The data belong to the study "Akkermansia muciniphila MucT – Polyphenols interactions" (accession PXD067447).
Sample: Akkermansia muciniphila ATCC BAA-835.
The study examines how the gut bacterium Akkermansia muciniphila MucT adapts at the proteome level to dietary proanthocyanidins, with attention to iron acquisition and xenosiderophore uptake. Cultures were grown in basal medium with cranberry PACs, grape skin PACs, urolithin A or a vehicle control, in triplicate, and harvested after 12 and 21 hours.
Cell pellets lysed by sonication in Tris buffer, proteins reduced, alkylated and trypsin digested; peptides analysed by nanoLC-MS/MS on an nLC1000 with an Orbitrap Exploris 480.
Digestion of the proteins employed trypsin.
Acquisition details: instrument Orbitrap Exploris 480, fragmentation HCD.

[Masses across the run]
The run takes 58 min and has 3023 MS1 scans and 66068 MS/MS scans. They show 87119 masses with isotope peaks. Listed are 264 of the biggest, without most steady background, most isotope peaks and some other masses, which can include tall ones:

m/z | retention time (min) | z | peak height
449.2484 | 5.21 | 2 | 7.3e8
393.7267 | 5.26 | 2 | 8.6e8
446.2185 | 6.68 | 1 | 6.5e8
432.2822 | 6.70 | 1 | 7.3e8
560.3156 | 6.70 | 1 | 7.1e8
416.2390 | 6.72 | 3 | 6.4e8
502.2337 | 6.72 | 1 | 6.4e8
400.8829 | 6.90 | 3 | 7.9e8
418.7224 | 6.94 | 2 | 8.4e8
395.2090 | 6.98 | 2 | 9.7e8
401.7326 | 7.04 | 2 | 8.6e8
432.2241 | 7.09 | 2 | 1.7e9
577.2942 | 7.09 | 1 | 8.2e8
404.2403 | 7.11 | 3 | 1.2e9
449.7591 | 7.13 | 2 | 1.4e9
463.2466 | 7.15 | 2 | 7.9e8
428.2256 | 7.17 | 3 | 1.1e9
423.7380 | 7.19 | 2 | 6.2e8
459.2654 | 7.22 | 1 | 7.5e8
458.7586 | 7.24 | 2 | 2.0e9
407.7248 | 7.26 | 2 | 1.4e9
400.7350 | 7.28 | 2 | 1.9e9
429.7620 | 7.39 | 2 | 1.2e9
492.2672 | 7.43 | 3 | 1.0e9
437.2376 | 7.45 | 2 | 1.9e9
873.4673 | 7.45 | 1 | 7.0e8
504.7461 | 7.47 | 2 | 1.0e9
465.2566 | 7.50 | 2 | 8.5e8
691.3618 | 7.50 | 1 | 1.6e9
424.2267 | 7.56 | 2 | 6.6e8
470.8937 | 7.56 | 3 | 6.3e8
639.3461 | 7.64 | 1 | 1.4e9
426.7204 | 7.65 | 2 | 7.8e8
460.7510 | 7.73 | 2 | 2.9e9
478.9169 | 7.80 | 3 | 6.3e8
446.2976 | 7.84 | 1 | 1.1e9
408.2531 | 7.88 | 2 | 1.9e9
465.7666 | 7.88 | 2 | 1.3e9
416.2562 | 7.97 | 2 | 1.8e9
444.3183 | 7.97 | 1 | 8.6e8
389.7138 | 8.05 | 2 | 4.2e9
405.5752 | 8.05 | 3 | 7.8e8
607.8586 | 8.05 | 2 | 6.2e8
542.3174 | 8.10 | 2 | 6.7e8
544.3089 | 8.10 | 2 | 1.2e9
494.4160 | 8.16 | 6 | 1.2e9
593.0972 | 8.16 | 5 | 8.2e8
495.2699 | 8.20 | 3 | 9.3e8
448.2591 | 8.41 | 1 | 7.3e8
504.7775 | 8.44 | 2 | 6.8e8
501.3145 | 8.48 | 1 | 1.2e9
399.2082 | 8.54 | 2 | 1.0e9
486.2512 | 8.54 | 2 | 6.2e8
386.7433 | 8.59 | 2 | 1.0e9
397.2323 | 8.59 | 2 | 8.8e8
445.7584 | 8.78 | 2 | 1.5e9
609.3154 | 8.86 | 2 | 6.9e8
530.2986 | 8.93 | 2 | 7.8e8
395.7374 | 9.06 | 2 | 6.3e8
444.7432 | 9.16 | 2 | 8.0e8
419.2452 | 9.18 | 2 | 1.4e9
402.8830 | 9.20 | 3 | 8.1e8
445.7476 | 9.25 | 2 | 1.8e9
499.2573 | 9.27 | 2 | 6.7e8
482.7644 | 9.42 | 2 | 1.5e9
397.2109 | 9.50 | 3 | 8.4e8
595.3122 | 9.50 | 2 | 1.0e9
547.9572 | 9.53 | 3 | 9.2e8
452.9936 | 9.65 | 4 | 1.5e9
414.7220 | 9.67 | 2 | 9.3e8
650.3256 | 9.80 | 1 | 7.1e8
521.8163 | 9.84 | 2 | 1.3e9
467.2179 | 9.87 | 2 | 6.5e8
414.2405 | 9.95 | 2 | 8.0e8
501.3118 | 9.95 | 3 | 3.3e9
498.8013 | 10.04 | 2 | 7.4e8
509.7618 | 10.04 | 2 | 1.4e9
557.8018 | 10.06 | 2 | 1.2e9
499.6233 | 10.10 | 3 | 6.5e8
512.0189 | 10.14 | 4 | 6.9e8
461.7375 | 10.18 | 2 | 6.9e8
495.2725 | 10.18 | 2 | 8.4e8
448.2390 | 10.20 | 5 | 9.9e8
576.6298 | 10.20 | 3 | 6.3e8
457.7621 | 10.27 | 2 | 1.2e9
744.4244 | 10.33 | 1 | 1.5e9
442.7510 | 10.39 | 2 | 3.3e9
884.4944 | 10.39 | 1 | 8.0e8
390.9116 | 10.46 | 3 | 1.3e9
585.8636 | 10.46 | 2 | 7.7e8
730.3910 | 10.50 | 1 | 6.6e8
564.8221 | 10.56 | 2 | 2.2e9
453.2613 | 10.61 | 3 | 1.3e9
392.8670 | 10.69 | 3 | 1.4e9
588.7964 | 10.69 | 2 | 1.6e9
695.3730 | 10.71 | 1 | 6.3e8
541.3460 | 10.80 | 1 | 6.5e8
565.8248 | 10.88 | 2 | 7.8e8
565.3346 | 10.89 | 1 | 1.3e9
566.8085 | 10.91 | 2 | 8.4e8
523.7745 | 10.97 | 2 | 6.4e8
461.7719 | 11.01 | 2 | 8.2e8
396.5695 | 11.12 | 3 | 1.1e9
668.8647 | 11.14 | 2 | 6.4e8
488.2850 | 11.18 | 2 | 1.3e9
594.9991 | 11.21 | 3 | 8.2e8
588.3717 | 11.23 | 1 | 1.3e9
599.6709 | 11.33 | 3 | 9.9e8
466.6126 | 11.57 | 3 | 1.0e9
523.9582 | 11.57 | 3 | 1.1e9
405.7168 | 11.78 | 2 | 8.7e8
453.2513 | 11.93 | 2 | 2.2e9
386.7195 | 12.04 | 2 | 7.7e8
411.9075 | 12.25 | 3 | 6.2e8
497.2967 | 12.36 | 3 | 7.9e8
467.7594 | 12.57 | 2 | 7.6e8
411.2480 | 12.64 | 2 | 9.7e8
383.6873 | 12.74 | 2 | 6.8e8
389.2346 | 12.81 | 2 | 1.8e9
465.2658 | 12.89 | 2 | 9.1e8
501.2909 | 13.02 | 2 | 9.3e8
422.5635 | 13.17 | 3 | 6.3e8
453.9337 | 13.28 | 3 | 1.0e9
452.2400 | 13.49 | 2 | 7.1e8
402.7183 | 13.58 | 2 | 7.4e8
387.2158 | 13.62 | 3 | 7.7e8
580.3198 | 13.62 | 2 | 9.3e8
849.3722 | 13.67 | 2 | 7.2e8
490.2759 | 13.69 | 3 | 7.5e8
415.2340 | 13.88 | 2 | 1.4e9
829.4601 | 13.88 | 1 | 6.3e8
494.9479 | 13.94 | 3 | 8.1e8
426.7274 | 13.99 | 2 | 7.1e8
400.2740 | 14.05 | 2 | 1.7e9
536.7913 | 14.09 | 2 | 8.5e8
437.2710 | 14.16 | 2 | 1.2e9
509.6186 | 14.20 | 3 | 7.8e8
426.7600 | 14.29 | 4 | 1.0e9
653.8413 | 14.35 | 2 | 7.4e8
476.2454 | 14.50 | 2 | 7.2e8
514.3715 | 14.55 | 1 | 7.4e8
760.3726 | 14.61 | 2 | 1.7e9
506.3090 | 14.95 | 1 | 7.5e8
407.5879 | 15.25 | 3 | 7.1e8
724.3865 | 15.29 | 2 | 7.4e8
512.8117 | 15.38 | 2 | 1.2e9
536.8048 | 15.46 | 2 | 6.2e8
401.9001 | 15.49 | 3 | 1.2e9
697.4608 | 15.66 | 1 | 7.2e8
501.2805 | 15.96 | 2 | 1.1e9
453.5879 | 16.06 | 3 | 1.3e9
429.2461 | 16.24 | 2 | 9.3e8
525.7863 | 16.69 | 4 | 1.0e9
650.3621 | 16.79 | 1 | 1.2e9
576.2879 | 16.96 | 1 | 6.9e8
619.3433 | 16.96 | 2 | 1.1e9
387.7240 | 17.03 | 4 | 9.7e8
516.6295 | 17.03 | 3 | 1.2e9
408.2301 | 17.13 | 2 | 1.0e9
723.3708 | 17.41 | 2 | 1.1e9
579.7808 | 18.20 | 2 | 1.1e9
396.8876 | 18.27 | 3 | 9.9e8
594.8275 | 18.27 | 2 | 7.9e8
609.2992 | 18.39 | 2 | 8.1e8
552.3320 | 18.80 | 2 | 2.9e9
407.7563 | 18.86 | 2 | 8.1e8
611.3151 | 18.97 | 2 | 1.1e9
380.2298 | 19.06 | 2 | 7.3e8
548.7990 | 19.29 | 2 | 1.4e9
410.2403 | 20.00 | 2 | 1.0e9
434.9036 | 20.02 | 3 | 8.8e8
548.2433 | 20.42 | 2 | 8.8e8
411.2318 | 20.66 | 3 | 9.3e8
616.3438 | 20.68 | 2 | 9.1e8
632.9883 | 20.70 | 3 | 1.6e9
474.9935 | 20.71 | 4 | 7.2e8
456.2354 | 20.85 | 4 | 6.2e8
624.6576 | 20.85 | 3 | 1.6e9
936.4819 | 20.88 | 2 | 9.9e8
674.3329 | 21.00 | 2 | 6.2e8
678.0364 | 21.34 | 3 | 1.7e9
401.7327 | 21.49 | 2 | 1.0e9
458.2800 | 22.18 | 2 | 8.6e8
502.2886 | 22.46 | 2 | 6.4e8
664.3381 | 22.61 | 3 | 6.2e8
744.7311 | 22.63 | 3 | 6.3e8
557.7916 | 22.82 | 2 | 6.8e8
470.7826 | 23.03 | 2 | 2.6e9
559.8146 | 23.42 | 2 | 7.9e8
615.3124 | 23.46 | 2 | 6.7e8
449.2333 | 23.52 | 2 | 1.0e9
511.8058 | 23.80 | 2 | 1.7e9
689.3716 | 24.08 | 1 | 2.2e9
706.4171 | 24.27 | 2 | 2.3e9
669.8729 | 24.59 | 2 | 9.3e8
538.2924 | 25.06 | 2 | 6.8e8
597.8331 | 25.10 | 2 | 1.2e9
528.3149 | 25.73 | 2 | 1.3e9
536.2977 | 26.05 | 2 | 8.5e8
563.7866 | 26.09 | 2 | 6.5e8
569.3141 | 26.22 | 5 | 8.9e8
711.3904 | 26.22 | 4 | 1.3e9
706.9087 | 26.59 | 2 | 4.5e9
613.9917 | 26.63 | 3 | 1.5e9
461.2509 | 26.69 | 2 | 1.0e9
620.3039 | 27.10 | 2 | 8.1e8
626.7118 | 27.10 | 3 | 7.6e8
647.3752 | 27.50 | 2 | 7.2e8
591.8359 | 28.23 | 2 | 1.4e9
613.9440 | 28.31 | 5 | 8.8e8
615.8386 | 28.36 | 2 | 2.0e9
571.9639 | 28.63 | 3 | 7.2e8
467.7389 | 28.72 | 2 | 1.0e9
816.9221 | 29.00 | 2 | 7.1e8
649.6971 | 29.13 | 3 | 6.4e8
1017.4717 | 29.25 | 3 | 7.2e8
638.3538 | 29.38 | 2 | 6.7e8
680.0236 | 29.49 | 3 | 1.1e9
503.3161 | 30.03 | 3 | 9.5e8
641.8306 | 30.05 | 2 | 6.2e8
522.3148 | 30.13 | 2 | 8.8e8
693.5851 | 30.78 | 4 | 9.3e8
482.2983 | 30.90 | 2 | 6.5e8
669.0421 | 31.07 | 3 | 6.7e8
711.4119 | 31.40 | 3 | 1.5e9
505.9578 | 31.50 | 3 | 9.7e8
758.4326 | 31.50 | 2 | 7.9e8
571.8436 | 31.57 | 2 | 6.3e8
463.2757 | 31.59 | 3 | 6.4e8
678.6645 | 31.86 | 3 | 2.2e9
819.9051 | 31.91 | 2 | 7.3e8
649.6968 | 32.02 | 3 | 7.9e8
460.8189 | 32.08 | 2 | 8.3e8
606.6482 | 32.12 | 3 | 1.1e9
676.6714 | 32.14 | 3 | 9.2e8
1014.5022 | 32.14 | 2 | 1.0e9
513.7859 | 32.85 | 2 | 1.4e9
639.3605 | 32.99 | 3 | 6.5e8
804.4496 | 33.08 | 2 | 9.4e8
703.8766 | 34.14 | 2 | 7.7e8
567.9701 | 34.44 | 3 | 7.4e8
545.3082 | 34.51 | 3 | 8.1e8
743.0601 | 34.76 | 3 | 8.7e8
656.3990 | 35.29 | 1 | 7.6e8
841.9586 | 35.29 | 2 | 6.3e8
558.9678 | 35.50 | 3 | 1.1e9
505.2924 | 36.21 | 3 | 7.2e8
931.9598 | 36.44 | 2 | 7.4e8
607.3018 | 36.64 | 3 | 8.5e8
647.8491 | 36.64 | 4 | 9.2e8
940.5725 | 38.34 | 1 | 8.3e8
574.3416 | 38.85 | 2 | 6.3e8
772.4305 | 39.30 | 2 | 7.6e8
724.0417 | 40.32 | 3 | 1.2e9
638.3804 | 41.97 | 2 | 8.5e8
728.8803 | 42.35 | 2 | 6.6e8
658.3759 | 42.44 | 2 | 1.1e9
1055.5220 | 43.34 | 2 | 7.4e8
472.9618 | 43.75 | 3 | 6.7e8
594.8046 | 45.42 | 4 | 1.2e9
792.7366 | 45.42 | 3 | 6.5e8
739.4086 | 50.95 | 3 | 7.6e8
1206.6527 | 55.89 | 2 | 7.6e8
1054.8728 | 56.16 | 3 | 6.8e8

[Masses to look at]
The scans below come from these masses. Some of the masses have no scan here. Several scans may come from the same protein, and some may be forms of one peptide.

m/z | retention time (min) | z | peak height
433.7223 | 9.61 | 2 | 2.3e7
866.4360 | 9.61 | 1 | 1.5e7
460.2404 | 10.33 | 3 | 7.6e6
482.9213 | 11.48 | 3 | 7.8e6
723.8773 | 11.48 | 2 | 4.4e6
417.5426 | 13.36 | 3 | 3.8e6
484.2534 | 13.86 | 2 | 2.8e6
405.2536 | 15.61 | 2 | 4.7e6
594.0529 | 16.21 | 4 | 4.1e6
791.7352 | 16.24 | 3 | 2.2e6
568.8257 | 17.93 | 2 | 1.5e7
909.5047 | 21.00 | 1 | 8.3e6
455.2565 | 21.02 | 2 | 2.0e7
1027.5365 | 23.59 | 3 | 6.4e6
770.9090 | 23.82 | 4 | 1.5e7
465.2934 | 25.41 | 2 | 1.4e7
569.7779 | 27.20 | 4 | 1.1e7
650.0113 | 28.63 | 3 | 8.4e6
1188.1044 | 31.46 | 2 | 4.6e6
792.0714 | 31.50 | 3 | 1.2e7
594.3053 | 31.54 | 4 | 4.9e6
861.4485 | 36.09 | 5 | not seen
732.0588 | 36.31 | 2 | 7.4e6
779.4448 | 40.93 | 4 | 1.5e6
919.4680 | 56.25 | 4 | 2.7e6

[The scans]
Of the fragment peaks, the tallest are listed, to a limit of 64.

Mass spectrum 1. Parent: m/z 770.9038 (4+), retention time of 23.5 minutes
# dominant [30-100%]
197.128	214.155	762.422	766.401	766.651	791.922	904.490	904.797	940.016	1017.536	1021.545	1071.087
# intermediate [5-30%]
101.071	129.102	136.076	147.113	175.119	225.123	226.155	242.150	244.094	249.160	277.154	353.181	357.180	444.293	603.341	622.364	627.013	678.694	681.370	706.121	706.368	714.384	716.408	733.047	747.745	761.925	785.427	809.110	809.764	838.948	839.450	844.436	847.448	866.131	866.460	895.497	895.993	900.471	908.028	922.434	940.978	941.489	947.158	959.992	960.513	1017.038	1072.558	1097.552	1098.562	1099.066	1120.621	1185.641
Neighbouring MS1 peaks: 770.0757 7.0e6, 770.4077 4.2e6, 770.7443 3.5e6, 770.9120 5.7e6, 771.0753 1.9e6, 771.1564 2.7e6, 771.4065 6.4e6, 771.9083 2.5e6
Best candidate: QIQDGNANVVYAPKPQEVQRPLPAYER
Estimated confidence: fairly confident, 90%
Matched peaks: 175.119: y1 | 791.922: y13^2 | 904.490: y15^2 | 603.341: y15^3 | 940.016: y16^2 | 627.013: y16^3 | 1021.545: y17^2 | 681.370: y17^3 | 1071.087: y18^2 | 714.384: y18^3 | 1120.621: y19^2 | 785.427: y20^3 | 809.110: y21^3 | 866.131: y23^3 | 947.158: y25^3 | 242.150: b2 | 847.448: y14-NH3^2 | 895.497: y15-H2O^2 | 895.993: y15-NH3^2 | 225.123: b2-NH3 | 353.181: b3-NH3 | 922.434: b9-H2O | 101.071: a1 | 214.155: a2 | 766.401: prec-H2O^4 | 766.651: prec-NH3^4 | 226.155: int PK | 244.094: int QD | 357.180: int IQD | 136.076: immonium Y | 866.460: y23^3+i

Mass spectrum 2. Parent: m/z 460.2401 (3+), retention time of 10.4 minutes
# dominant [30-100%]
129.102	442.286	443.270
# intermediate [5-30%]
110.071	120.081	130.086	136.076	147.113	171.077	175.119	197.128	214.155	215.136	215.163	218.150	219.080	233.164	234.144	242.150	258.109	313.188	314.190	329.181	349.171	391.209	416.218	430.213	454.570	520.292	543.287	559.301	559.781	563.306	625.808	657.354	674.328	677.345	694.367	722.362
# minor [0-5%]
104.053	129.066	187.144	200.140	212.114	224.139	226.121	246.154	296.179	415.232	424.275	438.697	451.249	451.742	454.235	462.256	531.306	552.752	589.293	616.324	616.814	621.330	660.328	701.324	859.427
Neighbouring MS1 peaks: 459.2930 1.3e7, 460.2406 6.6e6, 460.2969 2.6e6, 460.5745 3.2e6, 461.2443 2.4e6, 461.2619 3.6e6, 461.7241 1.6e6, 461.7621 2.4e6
Best candidate: SRFPAYHMNKK
Estimated confidence: confident, 99%
Matched peaks: 147.113: y1 | 520.292: y4 | 657.354: y5 | 329.181: y5^2 | 391.209: b3 | 559.301: b5 | 722.362: b6 | 859.427: b7 | 430.213: b7^2 | 552.752: b9^2 | 616.814: b10^2 | 129.102: y1-H2O | 130.086: y1-NH3 | 559.781: y9-NH3^2 | 531.306: a5 | 694.367: a6 | 454.235: prec-H2O^3 | 454.570: prec-NH3^3 | 104.053: immonium M | 110.071: immonium H | 120.081: immonium F | 136.076: immonium Y

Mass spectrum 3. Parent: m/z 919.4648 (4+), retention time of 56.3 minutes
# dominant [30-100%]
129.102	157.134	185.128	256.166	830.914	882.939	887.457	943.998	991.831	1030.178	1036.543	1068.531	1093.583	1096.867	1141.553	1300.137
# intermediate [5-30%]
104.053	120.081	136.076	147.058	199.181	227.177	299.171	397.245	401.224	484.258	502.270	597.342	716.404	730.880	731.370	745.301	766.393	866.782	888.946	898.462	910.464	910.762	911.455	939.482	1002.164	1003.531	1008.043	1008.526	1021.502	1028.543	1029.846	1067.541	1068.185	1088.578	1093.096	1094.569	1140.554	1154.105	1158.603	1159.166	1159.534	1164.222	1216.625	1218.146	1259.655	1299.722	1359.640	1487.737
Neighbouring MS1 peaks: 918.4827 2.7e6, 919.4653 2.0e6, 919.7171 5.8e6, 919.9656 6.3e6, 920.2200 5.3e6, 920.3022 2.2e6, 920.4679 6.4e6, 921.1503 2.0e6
Best candidate: ALAMSNNPFMYQMGLKLGAEALMDTARAFGLGER
Estimated confidence: fairly confident, 90%
Matched peaks: 882.939: y17^2 | 939.482: y18^2 | 1003.531: y19^2 | 1088.578: y21^2 | 1154.105: y22^2 | 1218.146: y23^2 | 866.782: y24^3 | 910.464: y25^3 | 991.831: y27^3 | 1029.846: y28^3 | 1096.867: y30^3 | 1140.554: y31^3 | 1164.222: y32^3 | 185.128: b2 | 256.166: b3 | 157.134: a2 | 104.053: immonium M | 120.081: immonium F | 136.076: immonium Y | 1030.178: y28^3+i

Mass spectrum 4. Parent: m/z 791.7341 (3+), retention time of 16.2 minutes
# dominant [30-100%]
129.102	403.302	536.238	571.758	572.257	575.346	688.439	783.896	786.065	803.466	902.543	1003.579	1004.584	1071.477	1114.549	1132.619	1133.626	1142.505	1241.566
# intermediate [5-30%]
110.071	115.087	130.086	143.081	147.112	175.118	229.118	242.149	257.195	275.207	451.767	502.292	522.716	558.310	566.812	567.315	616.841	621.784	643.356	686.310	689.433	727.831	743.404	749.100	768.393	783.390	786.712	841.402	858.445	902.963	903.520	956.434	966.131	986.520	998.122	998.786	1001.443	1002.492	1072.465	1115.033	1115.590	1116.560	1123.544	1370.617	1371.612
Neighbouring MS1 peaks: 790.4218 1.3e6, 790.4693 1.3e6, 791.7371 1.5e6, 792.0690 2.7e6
Best candidate: AAVEQRGEDDAVETVDLGDKKK
Estimated confidence: confident, 99%
Matched peaks: 147.112: y1 | 275.207: y2 | 403.302: y3 | 575.346: y5 | 688.439: y6 | 803.466: y7 | 451.767: y8^2 | 1003.579: y9 | 502.292: y9^2 | 1132.619: y10 | 566.812: y10^2 | 143.081: b2 | 242.149: b3 | 956.434: b9 | 1071.477: b10 | 536.238: b10^2 | 1142.505: b11 | 571.758: b11^2 | 1241.566: b12 | 1370.617: b13 | 129.102: y1-H2O | 130.086: y1-NH3 | 257.195: y2-H2O | 1115.590: y10-NH3 | 643.356: y12-NH3^2 | 727.831: b14-NH3^2 | 115.087: a2 | 786.065: prec-NH3^3 | 229.118: int VE | 567.315: y10^2+i | 572.257: b11^2+i | 1004.584: y9+i | 1133.626: y10+i | 1371.612: b13+i

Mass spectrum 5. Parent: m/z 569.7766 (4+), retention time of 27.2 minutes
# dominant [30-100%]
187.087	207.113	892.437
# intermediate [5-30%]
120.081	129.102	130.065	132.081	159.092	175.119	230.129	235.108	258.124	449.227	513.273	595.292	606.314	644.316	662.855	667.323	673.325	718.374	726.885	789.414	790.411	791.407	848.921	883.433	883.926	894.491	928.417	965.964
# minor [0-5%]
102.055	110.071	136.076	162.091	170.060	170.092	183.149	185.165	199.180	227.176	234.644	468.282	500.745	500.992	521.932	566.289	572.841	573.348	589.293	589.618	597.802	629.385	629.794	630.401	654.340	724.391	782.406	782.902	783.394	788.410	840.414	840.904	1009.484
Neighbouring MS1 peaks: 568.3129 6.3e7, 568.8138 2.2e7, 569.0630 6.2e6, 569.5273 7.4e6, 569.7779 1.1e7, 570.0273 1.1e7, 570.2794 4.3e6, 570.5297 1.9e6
Best candidate: AWSFSDEQLWKHYEHRR selected as M+1
Estimated confidence: confident, 99%
Matched peaks: 175.119: y1 | 468.282: y3 | 234.644: y3^2 | 449.227: y6^2 | 513.273: y7^2 | 606.314: y8^2 | 662.855: y9^2 | 726.885: y10^2 | 791.407: y11^2 | 848.921: y12^2 | 892.437: y13^2 | 595.292: y13^3 | 965.964: y14^2 | 644.316: y14^3 | 1009.484: y15^2 | 673.325: y15^3 | 258.124: b2 | 597.802: y8-NH3^2 | 654.340: y9-NH3^2 | 718.374: y10-NH3^2 | 782.406: y11-H2O^2 | 840.414: y12-NH3^2 | 883.433: y13-H2O^2 | 883.926: y13-NH3^2 | 230.129: a2 | 207.113: int SF-CO | 235.108: int SF | 102.055: immonium E | 110.071: immonium H | 120.081: immonium F | 136.076: immonium Y | 159.092: immonium W | 782.902: y11-H2O^2+i

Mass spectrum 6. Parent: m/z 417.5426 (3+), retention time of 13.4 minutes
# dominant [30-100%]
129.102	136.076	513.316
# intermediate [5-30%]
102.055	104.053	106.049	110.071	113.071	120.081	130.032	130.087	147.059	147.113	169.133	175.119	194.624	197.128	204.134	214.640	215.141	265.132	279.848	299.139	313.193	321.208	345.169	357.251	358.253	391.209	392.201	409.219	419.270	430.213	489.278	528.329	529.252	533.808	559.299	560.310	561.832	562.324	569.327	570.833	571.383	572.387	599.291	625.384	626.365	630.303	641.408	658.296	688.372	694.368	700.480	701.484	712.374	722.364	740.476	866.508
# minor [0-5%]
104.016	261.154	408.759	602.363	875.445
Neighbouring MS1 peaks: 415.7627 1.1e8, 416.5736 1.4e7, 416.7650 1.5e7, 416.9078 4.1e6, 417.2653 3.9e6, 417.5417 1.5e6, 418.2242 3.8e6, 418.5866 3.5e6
Compared with scan 2, the neutral mass is about 128.09 Da lighter. Shared peaks include scan 2's b3, b5, b6, b7^2 and y1. Shifted by that mass, divided by the ion's charge: that scan's y4 to 392.201 (y3 here), y5 to 529.252 (y4 here), y5^2 to 265.132 (y4^2 here).
Best candidate: SRFPAYHMNK
Estimated confidence: confident, 99%
Matched peaks: 147.113: y1 | 261.154: y2 | 392.201: y3 | 529.252: y4 | 265.132: y4^2 | 391.209: b3 | 559.299: b5 | 722.364: b6 | 430.213: b7^2 | 129.102: y1-H2O | 130.087: y1-NH3 | 694.368: a6 | 104.053: immonium M | 110.071: immonium H | 120.081: immonium F | 136.076: immonium Y

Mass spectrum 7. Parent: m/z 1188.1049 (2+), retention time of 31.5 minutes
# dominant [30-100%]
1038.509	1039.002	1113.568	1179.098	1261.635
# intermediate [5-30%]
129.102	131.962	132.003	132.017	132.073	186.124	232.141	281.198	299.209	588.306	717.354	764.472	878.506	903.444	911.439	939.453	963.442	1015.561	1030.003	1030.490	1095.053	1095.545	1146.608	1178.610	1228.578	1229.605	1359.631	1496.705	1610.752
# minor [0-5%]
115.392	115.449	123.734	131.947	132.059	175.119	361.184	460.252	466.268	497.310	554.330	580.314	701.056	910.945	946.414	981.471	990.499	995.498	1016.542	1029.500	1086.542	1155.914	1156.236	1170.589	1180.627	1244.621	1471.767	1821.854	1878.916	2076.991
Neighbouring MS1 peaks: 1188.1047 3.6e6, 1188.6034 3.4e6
Best candidate: GKLPTGPINHMDPLWEQVEGR selected as M+1
Estimated confidence: confident, 99%
Matched peaks: 175.119: y1 | 232.141: y2 | 361.184: y3 | 460.252: y4 | 588.306: y5 | 717.354: y6 | 903.444: y7 | 1113.568: y9 | 1228.578: y10 | 1359.631: y11 | 1496.705: y12 | 1610.752: y13 | 910.945: y15^2 | 939.453: y16^2 | 1038.509: y18^2 | 1095.053: y19^2 | 186.124: b2 | 299.209: b3 | 497.310: b5 | 554.330: b6 | 764.472: b8 | 878.506: b9 | 1015.561: b10 | 1146.608: b11 | 1261.635: b12 | 1471.767: b14 | 1095.545: y9-H2O | 981.471: y17-NH3^2 | 1029.500: y18-H2O^2 | 1030.003: y18-NH3^2 | 1086.542: y19-NH3^2 | 281.198: b3-H2O | 1244.621: b12-NH3 | 1178.610: prec-H2O^2 | 1179.098: prec-NH3^2 | 466.268: int PTGPI | 580.314: int PTGPIN | 911.439: y15^2+i | 1039.002: y18^2+i

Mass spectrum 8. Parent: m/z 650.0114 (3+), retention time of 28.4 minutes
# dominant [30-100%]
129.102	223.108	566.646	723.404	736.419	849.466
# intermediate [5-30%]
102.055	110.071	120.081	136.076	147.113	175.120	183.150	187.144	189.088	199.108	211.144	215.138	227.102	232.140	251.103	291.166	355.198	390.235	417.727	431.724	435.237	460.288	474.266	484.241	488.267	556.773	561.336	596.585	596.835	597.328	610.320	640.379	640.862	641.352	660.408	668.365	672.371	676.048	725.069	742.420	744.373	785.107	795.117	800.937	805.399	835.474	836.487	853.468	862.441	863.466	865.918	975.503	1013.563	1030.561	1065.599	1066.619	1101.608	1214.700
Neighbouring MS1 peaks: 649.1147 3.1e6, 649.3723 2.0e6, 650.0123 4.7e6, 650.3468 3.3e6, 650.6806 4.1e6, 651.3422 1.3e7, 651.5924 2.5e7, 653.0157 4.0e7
Best candidate: SYPEKEIAGHIIGYVGSK
Estimated confidence: confident, 99%
Matched peaks: 147.113: y1 | 291.166: y3 | 390.235: y4 | 610.320: y6 | 723.404: y7 | 836.487: y8 | 1030.561: y10 | 1101.608: y11 | 1214.700: y12 | 672.371: y13^2 | 736.419: y14^2 | 800.937: y15^2 | 849.466: y16^2 | 566.646: y16^3 | 251.103: b2 | 556.773: b10^2 | 129.102: y1-H2O | 223.108: a2 | 355.198: int PEK | 484.241: int PEKE | 597.328: int PEKEI | 668.365: int PEKEIA | 102.055: immonium E | 110.071: immonium H | 136.076: immonium Y

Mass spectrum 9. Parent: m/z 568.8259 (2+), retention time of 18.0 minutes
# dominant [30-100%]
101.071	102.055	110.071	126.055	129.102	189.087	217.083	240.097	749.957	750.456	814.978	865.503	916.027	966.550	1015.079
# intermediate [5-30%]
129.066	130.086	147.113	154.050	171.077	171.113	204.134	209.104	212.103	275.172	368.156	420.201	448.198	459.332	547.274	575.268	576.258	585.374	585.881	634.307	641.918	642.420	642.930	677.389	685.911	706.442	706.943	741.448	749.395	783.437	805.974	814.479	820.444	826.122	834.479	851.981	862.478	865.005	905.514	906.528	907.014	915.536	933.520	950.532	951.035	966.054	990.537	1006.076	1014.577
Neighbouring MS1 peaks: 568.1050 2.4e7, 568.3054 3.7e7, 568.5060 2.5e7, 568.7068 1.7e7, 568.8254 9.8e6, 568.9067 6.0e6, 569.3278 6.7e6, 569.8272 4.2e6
Best candidate: ARLSYASIAGK
Estimated confidence: fairly confident, 90%
Matched peaks: 147.113: y1 | 204.134: y2 | 275.172: y3 | 749.395: b7 | 862.478: b8 | 933.520: b9 | 990.537: b10 | 129.102: y1-H2O | 130.086: y1-NH3 | 834.479: a8

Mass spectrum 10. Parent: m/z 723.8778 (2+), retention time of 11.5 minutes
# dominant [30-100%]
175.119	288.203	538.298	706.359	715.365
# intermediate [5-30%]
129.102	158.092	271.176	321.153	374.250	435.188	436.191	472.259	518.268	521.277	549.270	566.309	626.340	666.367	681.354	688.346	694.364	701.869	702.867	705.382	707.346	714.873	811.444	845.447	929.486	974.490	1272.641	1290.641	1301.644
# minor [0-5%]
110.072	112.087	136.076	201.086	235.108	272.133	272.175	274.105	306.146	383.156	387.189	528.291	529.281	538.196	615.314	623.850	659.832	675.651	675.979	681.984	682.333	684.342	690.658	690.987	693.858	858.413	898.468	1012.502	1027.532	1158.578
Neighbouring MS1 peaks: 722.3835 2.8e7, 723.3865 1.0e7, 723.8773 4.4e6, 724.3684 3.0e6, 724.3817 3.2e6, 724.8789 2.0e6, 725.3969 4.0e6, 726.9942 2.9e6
Best candidate: KGMREVVEAGTGGR
Estimated confidence: confident, 99%
Matched peaks: 175.119: y1 | 518.268: y6 | 845.447: y9 | 974.490: y10 | 659.832: y13^2 | 929.486: b8 | 529.281: b10^2 | 1272.641: b13 | 158.092: y1-NH3 | 272.133: y3-NH3 | 714.873: prec-H2O^2 | 715.365: prec-NH3^2 | 112.087: immonium R-NH3

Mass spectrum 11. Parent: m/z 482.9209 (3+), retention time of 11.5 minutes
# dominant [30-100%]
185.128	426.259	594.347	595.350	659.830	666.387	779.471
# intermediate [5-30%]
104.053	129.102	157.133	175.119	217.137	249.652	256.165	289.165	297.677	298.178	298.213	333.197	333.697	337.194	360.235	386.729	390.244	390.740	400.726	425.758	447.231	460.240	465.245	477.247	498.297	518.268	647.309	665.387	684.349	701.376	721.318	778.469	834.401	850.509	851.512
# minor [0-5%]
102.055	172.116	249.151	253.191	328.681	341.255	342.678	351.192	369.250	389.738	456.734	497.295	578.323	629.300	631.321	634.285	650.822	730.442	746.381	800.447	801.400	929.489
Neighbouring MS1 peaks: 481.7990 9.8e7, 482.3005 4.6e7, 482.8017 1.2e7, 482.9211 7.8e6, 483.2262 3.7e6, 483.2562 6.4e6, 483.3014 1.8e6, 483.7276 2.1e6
The same neutral mass as scan 10, at another charge and at about the same time. The peaks in common include scan 10's b8, y1, y6 and y13^2.
Best candidate: KGMREVVEAGTGGR
Estimated confidence: confident, 99%
Matched peaks: 175.119: y1 | 289.165: y3 | 447.231: y5 | 518.268: y6 | 647.309: y7 | 746.381: y8 | 631.321: y12^2 | 659.830: y13^2 | 701.376: b6 | 351.192: b6^2 | 800.447: b7 | 400.726: b7^2 | 929.489: b8 | 465.245: b8^2 | 629.300: y7-H2O | 650.822: y13-H2O^2 | 684.349: b6-NH3 | 342.678: b6-NH3^2 | 456.734: b8-NH3^2 | 477.247: prec-NH3^3 | 102.055: immonium E | 104.053: immonium M

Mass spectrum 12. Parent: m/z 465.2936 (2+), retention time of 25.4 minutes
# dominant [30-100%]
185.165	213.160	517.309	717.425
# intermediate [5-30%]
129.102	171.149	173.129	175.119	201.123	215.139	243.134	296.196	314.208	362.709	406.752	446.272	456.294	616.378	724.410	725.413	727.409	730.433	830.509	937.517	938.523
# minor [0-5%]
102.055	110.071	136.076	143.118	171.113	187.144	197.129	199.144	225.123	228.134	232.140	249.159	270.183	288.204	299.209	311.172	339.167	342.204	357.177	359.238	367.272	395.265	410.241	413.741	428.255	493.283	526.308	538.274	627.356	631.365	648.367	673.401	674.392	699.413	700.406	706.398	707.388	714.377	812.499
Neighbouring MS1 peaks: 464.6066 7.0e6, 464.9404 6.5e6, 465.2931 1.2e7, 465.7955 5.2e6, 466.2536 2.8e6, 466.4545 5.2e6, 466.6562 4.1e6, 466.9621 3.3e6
Best candidate: VLTVASALR
Estimated confidence: confident, 99%
Matched peaks: 175.119: y1 | 288.204: y2 | 359.238: y3 | 446.272: y4 | 517.309: y5 | 616.378: y6 | 717.425: y7 | 830.509: y8 | 213.160: b2 | 314.208: b3 | 699.413: y7-H2O | 812.499: y8-H2O | 406.752: y8-H2O^2 | 296.196: b3-H2O | 395.265: b4-H2O | 185.165: a2 | 143.118: int VA-CO | 171.113: int VA | 173.129: int TV-CO | 187.144: int LT-CO | 197.129: int LT-H2O | 201.123: int TV | 215.139: int LT
Likely also present: VLELGGVPTTHIR [z=3] - 342.204: b3 | 526.308: y4 | 627.356: y5 | 724.410: y6 | 937.517: y9

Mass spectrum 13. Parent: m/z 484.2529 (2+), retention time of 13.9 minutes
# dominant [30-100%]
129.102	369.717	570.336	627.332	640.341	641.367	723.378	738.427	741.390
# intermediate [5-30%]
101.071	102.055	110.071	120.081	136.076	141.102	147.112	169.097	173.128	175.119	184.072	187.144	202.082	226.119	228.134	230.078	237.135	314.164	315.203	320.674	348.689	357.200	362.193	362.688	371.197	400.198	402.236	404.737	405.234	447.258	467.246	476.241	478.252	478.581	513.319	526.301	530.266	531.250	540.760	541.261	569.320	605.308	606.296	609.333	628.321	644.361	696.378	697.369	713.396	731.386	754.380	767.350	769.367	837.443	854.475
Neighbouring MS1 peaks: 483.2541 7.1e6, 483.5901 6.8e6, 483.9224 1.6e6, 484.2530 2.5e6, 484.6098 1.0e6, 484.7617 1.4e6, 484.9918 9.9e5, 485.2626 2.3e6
Best candidate: NDPAGPLGAR
Estimated confidence: confident, 99%
Matched peaks: 175.119: y1 | 513.319: y5 | 570.336: y6 | 641.367: y7 | 738.427: y8 | 369.717: y8^2 | 230.078: b2 | 202.082: a2 | 226.119: int PAG

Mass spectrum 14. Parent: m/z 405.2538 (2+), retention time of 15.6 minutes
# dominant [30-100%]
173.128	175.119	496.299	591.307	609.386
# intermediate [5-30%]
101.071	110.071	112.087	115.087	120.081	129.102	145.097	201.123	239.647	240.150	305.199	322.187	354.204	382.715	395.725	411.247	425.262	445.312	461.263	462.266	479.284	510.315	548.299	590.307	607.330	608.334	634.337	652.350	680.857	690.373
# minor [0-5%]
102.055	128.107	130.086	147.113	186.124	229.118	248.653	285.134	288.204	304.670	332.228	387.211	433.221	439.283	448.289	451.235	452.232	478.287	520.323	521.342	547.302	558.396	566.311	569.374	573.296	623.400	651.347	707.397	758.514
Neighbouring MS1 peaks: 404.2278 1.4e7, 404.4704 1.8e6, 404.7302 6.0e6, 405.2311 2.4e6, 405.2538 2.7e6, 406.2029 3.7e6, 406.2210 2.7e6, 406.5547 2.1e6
Best candidate: SLIAHIR
Estimated confidence: confident, 99%
Matched peaks: 175.119: y1 | 288.204: y2 | 425.262: y3 | 496.299: y4 | 248.653: y4^2 | 609.386: y5 | 305.199: y5^2 | 201.123: b2 | 478.287: y4-H2O | 173.128: a2 | 322.187: int IAH | 110.071: immonium H | 112.087: immonium R-NH3
Likely also present: TAFHTVILGKK [z=3] - 147.113: y1 | 332.228: y3 | 445.312: y4 | 558.396: y5 | 758.514: y7

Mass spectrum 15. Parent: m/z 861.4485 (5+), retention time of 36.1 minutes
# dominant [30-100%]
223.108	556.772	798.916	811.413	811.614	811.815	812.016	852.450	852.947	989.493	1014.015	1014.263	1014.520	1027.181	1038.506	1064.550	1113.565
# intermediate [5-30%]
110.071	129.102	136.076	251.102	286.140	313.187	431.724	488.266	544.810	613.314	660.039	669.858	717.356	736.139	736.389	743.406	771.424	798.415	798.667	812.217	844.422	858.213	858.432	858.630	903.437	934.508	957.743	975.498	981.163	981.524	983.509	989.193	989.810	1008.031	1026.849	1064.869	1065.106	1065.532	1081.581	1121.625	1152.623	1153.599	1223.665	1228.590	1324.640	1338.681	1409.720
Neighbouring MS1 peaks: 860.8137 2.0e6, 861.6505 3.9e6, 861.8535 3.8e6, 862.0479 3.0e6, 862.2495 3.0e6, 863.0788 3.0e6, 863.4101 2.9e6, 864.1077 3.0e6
Best candidate: SYPEKEIAGHIIGYVGSKGKLPTGPINHMDPLWEQVEGR
Estimated confidence: tentative, 60%
Matched peaks: 717.356: y6 | 903.437: y7 | 1113.565: y9 | 1228.590: y10 | 1038.506: y18^2 | 1026.849: y28^3 | 1064.550: y29^3 | 251.102: b2 | 556.772: b10^2 | 613.314: b11^2 | 1338.681: b12 | 669.858: b12^2 | 743.406: b21^3 | 223.108: a2 | 286.140: int VEG | 110.071: immonium H | 136.076: immonium Y | 1027.181: y28^3+i

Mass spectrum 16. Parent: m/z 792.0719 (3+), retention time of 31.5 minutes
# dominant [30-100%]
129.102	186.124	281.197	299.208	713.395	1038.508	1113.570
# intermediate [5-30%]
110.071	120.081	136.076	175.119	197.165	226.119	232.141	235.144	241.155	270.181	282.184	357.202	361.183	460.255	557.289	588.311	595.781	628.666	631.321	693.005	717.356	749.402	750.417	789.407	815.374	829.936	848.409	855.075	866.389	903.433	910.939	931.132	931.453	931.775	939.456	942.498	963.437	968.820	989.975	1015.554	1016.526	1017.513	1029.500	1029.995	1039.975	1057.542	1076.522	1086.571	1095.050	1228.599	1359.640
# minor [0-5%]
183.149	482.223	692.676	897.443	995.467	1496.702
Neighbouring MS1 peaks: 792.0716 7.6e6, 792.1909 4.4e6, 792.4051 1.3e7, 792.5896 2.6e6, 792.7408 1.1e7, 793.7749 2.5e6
Best candidate: GKLPTGPINHMDPLWEQVEGR
Estimated confidence: confident, 99%
Matched peaks: 175.119: y1 | 232.141: y2 | 361.183: y3 | 460.255: y4 | 588.311: y5 | 717.356: y6 | 903.433: y7 | 1016.526: y8 | 1113.570: y9 | 557.289: y9^2 | 1228.599: y10 | 1359.640: y11 | 1496.702: y12 | 910.939: y15^2 | 939.456: y16^2 | 989.975: y17^2 | 1038.508: y18^2 | 692.676: y18^3 | 1095.050: y19^2 | 186.124: b2 | 299.208: b3 | 631.321: b12^2 | 1029.500: y18-H2O^2 | 1029.995: y18-NH3^2 | 281.197: b3-H2O | 282.184: b3-NH3 | 110.071: immonium H | 693.005: y18^3+i

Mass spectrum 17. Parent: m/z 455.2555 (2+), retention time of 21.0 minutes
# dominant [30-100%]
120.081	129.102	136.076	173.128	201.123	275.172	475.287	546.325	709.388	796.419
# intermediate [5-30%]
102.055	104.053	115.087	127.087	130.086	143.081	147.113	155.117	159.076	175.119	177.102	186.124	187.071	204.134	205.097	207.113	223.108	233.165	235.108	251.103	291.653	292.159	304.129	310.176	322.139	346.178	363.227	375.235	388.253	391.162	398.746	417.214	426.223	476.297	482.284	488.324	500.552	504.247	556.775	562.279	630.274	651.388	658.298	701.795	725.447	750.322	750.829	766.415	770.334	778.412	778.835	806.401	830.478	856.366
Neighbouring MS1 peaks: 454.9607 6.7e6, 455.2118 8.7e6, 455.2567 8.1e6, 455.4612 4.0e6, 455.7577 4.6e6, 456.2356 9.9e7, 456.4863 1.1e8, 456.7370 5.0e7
Relative to scan 9, the neutral mass is about 227.14 Da lighter. The peaks in common include scan 9's y1, y2 and y3.
Best candidate: LSYASIAGK
Estimated confidence: confident, 99%
Matched peaks: 147.113: y1 | 204.134: y2 | 275.172: y3 | 388.253: y4 | 475.287: y5 | 546.325: y6 | 709.388: y7 | 796.419: y8 | 201.123: b2 | 129.102: y1-H2O | 130.086: y1-NH3 | 186.124: y2-H2O | 778.412: y8-H2O | 346.178: b3-H2O | 417.214: b4-H2O | 504.247: b5-H2O | 173.128: a2 | 159.076: int AS | 207.113: int YA-CO | 223.108: int SY-CO | 235.108: int YA | 251.103: int SY | 304.129: int SYA-H2O | 322.139: int SYA | 136.076: immonium Y

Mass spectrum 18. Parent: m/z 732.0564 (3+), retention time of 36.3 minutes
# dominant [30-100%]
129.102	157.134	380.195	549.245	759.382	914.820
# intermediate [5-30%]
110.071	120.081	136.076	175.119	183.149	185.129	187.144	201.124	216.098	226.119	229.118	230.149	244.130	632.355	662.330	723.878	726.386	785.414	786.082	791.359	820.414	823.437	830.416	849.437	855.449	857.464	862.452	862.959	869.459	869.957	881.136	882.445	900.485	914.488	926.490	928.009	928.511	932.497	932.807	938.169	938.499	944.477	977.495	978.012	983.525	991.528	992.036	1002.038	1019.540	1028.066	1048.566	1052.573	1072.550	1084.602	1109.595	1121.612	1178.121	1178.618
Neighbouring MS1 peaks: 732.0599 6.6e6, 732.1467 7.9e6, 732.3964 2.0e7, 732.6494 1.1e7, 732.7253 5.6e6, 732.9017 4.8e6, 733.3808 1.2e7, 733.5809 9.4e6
Best candidate: none found

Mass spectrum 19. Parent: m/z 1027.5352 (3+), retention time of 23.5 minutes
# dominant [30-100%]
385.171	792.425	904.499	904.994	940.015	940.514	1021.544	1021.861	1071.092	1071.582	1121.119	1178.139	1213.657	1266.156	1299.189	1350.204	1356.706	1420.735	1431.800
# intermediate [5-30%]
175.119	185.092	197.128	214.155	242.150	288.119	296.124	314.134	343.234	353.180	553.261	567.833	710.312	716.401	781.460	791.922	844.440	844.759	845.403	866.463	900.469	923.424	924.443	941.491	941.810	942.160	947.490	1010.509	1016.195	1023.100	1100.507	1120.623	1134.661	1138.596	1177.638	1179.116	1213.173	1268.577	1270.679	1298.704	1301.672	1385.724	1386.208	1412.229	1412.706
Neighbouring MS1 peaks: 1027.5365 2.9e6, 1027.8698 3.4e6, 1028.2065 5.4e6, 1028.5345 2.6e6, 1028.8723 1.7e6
The same neutral mass as scan 1, at another charge and at about the same time. The peaks in common include scan 1's b2, y1, y13^2, y15^2, y16^2, y17^2, y18^2 and y19^2.
Best candidate: QIQDGNANVVYAPKPQEVQRPLPAYER
Estimated confidence: fairly confident, 90%
Matched peaks: 175.119: y1 | 791.922: y13^2 | 904.499: y15^2 | 940.015: y16^2 | 1021.544: y17^2 | 1071.092: y18^2 | 1120.623: y19^2 | 1177.638: y20^2 | 1213.173: y21^2 | 1298.704: y23^2 | 242.150: b2 | 353.180: b3-NH3 | 710.312: b7-NH3 | 923.424: b9-NH3 | 1299.189: b24-NH3^2 | 214.155: a2 | 1021.861: prec-NH3^3 | 792.425: y13^2+i | 904.994: y15^2+i | 940.514: y16^2+i

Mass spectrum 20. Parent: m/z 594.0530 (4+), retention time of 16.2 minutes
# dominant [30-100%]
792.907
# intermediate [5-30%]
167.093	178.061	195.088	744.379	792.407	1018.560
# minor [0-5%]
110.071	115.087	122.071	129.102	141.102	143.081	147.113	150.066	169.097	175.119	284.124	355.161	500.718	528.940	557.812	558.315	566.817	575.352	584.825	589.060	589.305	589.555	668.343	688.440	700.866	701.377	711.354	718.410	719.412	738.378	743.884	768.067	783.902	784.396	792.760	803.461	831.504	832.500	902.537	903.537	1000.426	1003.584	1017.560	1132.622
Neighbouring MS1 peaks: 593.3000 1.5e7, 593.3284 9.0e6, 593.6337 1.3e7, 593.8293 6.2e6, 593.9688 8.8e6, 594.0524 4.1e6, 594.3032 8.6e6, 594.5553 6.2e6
The same neutral mass as scan 4, in a different charge state and at about the same time. Recurring here: that scan's b2, y1, y5, y6, y7, y9, y10 and y10^2.
Best candidate: AAVEQRGEDDAVETVDLGDKKK
Estimated confidence: confident, 99%
Matched peaks: 147.113: y1 | 575.352: y5 | 688.440: y6 | 803.461: y7 | 902.537: y8 | 1003.584: y9 | 1132.622: y10 | 566.817: y10^2 | 668.343: y18^3 | 711.354: y19^3 | 744.379: y20^3 | 768.067: y21^3 | 143.081: b2 | 129.102: y1-H2O | 557.812: y10-H2O^2 | 700.866: y13-NH3^2 | 115.087: a2 | 589.555: prec-H2O^4 | 903.537: y8+i

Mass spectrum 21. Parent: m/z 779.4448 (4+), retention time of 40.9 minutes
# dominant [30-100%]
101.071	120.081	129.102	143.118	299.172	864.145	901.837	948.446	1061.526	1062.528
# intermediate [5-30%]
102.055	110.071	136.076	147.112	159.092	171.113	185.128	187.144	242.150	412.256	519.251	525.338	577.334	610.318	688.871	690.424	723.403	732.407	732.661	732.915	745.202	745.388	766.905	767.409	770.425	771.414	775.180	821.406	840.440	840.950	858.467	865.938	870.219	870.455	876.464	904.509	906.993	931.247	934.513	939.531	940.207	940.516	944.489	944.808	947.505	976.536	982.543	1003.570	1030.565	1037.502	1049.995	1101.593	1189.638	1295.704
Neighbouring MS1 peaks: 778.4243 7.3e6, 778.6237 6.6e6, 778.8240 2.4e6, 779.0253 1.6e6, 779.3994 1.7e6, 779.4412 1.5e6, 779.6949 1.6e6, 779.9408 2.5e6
Against scan 8, this peptide measures about 1166.74 Da heavier. Shared peaks include that scan's y1, y6, y7, y10 and y11.
Best candidate: GLQLLPIYIRSYPEKEIAGHIIGYVGSK
Estimated confidence: fairly confident, 90%
Matched peaks: 147.112: y1 | 610.318: y6 | 723.403: y7 | 1030.565: y10 | 1101.593: y11 | 1295.704: y23^2 | 864.145: y23^3 | 901.837: y24^3 | 939.531: y25^3 | 171.113: b2 | 299.172: b3 | 412.256: b4 | 525.338: b5 | 129.102: y1-H2O | 840.950: y16-NH3^2 | 143.118: a2 | 775.180: prec-NH3^4 | 242.150: int IAG | 101.071: immonium Q | 102.055: immonium E | 110.071: immonium H | 136.076: immonium Y
Likely also present: EFRVEASELPAEGAKDPGVDLFSAGQWVDVIGTSKGK [z=5] - 577.334: y6 | 904.509: y9 | 948.446: b8 | 1003.570: y10 | 1061.526: b9

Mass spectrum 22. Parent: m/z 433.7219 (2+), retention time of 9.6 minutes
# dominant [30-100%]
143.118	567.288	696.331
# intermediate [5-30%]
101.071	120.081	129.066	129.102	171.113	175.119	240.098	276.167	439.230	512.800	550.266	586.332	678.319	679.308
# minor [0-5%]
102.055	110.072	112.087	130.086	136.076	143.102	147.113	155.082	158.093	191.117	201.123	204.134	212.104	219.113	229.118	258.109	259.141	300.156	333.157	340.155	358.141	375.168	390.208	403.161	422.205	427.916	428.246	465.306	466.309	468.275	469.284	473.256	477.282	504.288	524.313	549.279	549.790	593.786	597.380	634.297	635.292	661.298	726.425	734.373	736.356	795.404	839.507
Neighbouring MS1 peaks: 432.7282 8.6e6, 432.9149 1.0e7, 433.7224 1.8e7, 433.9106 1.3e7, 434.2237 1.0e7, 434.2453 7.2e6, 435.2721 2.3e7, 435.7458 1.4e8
Best candidate: AVEQYTR
Estimated confidence: confident, 99%
Matched peaks: 175.119: y1 | 276.167: y2 | 439.230: y3 | 567.288: y4 | 696.331: y5 | 795.404: y6 | 171.113: b2 | 300.156: b3 | 158.093: y1-NH3 | 259.141: y2-NH3 | 422.205: y3-NH3 | 549.279: y4-H2O | 550.266: y4-NH3 | 678.319: y5-H2O | 679.308: y5-NH3 | 340.155: y5-NH3^2 | 143.118: a2 | 201.123: int VE-CO | 229.118: int VE | 240.098: int EQ-H2O | 258.109: int EQ | 101.071: immonium Q | 102.055: immonium E | 112.087: immonium R-NH3 | 136.076: immonium Y

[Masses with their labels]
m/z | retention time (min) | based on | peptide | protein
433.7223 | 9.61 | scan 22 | AVEQYTR | MotA/TolQ/ExbB proton channel (B2UN68)
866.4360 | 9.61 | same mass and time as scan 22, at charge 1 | AVEQYTR | MotA/TolQ/ExbB proton channel (B2UN68)
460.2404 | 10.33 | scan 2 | SRFPAYHMNKK | MmcQ/YjbR family DNA-binding protein (B2UQH8)
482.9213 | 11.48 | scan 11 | KGMREVVEAGTGGR | Peptidoglycan glycosyltransferase (B2UNY2)
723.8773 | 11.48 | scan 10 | KGMREVVEAGTGGR | Peptidoglycan glycosyltransferase (B2UNY2)
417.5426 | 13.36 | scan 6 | SRFPAYHMNK | MmcQ/YjbR family DNA-binding protein (B2UQH8)
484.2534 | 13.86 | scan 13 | NDPAGPLGAR | Peptidoglycan glycosyltransferase (B2UNY2)
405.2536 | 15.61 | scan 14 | SLIAHIR | MmcQ/YjbR family DNA-binding protein (B2UQH8)
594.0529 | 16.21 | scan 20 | AAVEQRGEDDAVETVDLGDKKK | Peptidoglycan glycosyltransferase (B2UNY2)
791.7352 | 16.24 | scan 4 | AAVEQRGEDDAVETVDLGDKKK | Peptidoglycan glycosyltransferase (B2UNY2)
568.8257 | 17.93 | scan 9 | ARLSYASIAGK | Peptidoglycan glycosyltransferase (B2UNY2)
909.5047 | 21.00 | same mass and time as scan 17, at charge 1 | LSYASIAGK | Peptidoglycan glycosyltransferase (B2UNY2)
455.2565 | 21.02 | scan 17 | LSYASIAGK | Peptidoglycan glycosyltransferase (B2UNY2)
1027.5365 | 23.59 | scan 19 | QIQDGNANVVYAPKPQEVQRPLPAYER | Peptidoglycan glycosyltransferase (B2UNY2)
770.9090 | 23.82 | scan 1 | QIQDGNANVVYAPKPQEVQRPLPAYER | Peptidoglycan glycosyltransferase (B2UNY2)
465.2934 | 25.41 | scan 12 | VLTVASALR | Peptidoglycan glycosyltransferase (B2UNY2)
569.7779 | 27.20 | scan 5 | AWSFSDEQLWKHYEHRR selected as M+1 | Peptidoglycan glycosyltransferase (B2UNY2)
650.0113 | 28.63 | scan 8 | SYPEKEIAGHIIGYVGSK | Peptidoglycan glycosyltransferase (B2UNY2)
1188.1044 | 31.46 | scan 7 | GKLPTGPINHMDPLWEQVEGR selected as M+1 | Peptidoglycan glycosyltransferase (B2UNY2)
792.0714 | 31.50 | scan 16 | GKLPTGPINHMDPLWEQVEGR | Peptidoglycan glycosyltransferase (B2UNY2)
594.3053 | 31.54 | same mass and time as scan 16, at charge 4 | GKLPTGPINHMDPLWEQVEGR | Peptidoglycan glycosyltransferase (B2UNY2)
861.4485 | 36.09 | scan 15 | SYPEKEIAGHIIGYVGSKGKLPTGPINHMDPLWEQVEGR (uncertain) | Peptidoglycan glycosyltransferase (B2UNY2), if the peptide is right
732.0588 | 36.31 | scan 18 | no label | -
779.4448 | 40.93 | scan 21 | GLQLLPIYIRSYPEKEIAGHIIGYVGSK | Peptidoglycan glycosyltransferase (B2UNY2)
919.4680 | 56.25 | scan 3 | ALAMSNNPFMYQMGLKLGAEALMDTARAFGLGER | Peptidoglycan glycosyltransferase (B2UNY2)

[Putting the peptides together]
- Scans 1, 3, 4, 5, 7, 8, 9, 10, 11, 12, 13, 16, 17, 19, 20 and 21: 12 peptides of Peptidoglycan glycosyltransferase (Amuc_0514, B2UNY2). These scans cover residues 44-65, 186-202, 229-277, 383-392, 406-414, 453-486, 554-580 and 587-611 of its 822 residues. Scan 15 may belong here too.
- Scans 2, 6 and 14: 3 peptides of MmcQ/YjbR family DNA-binding protein (Amuc_0880, B2UQH8). These scans cover residues 121-127 and 195-205 of its 234 residues.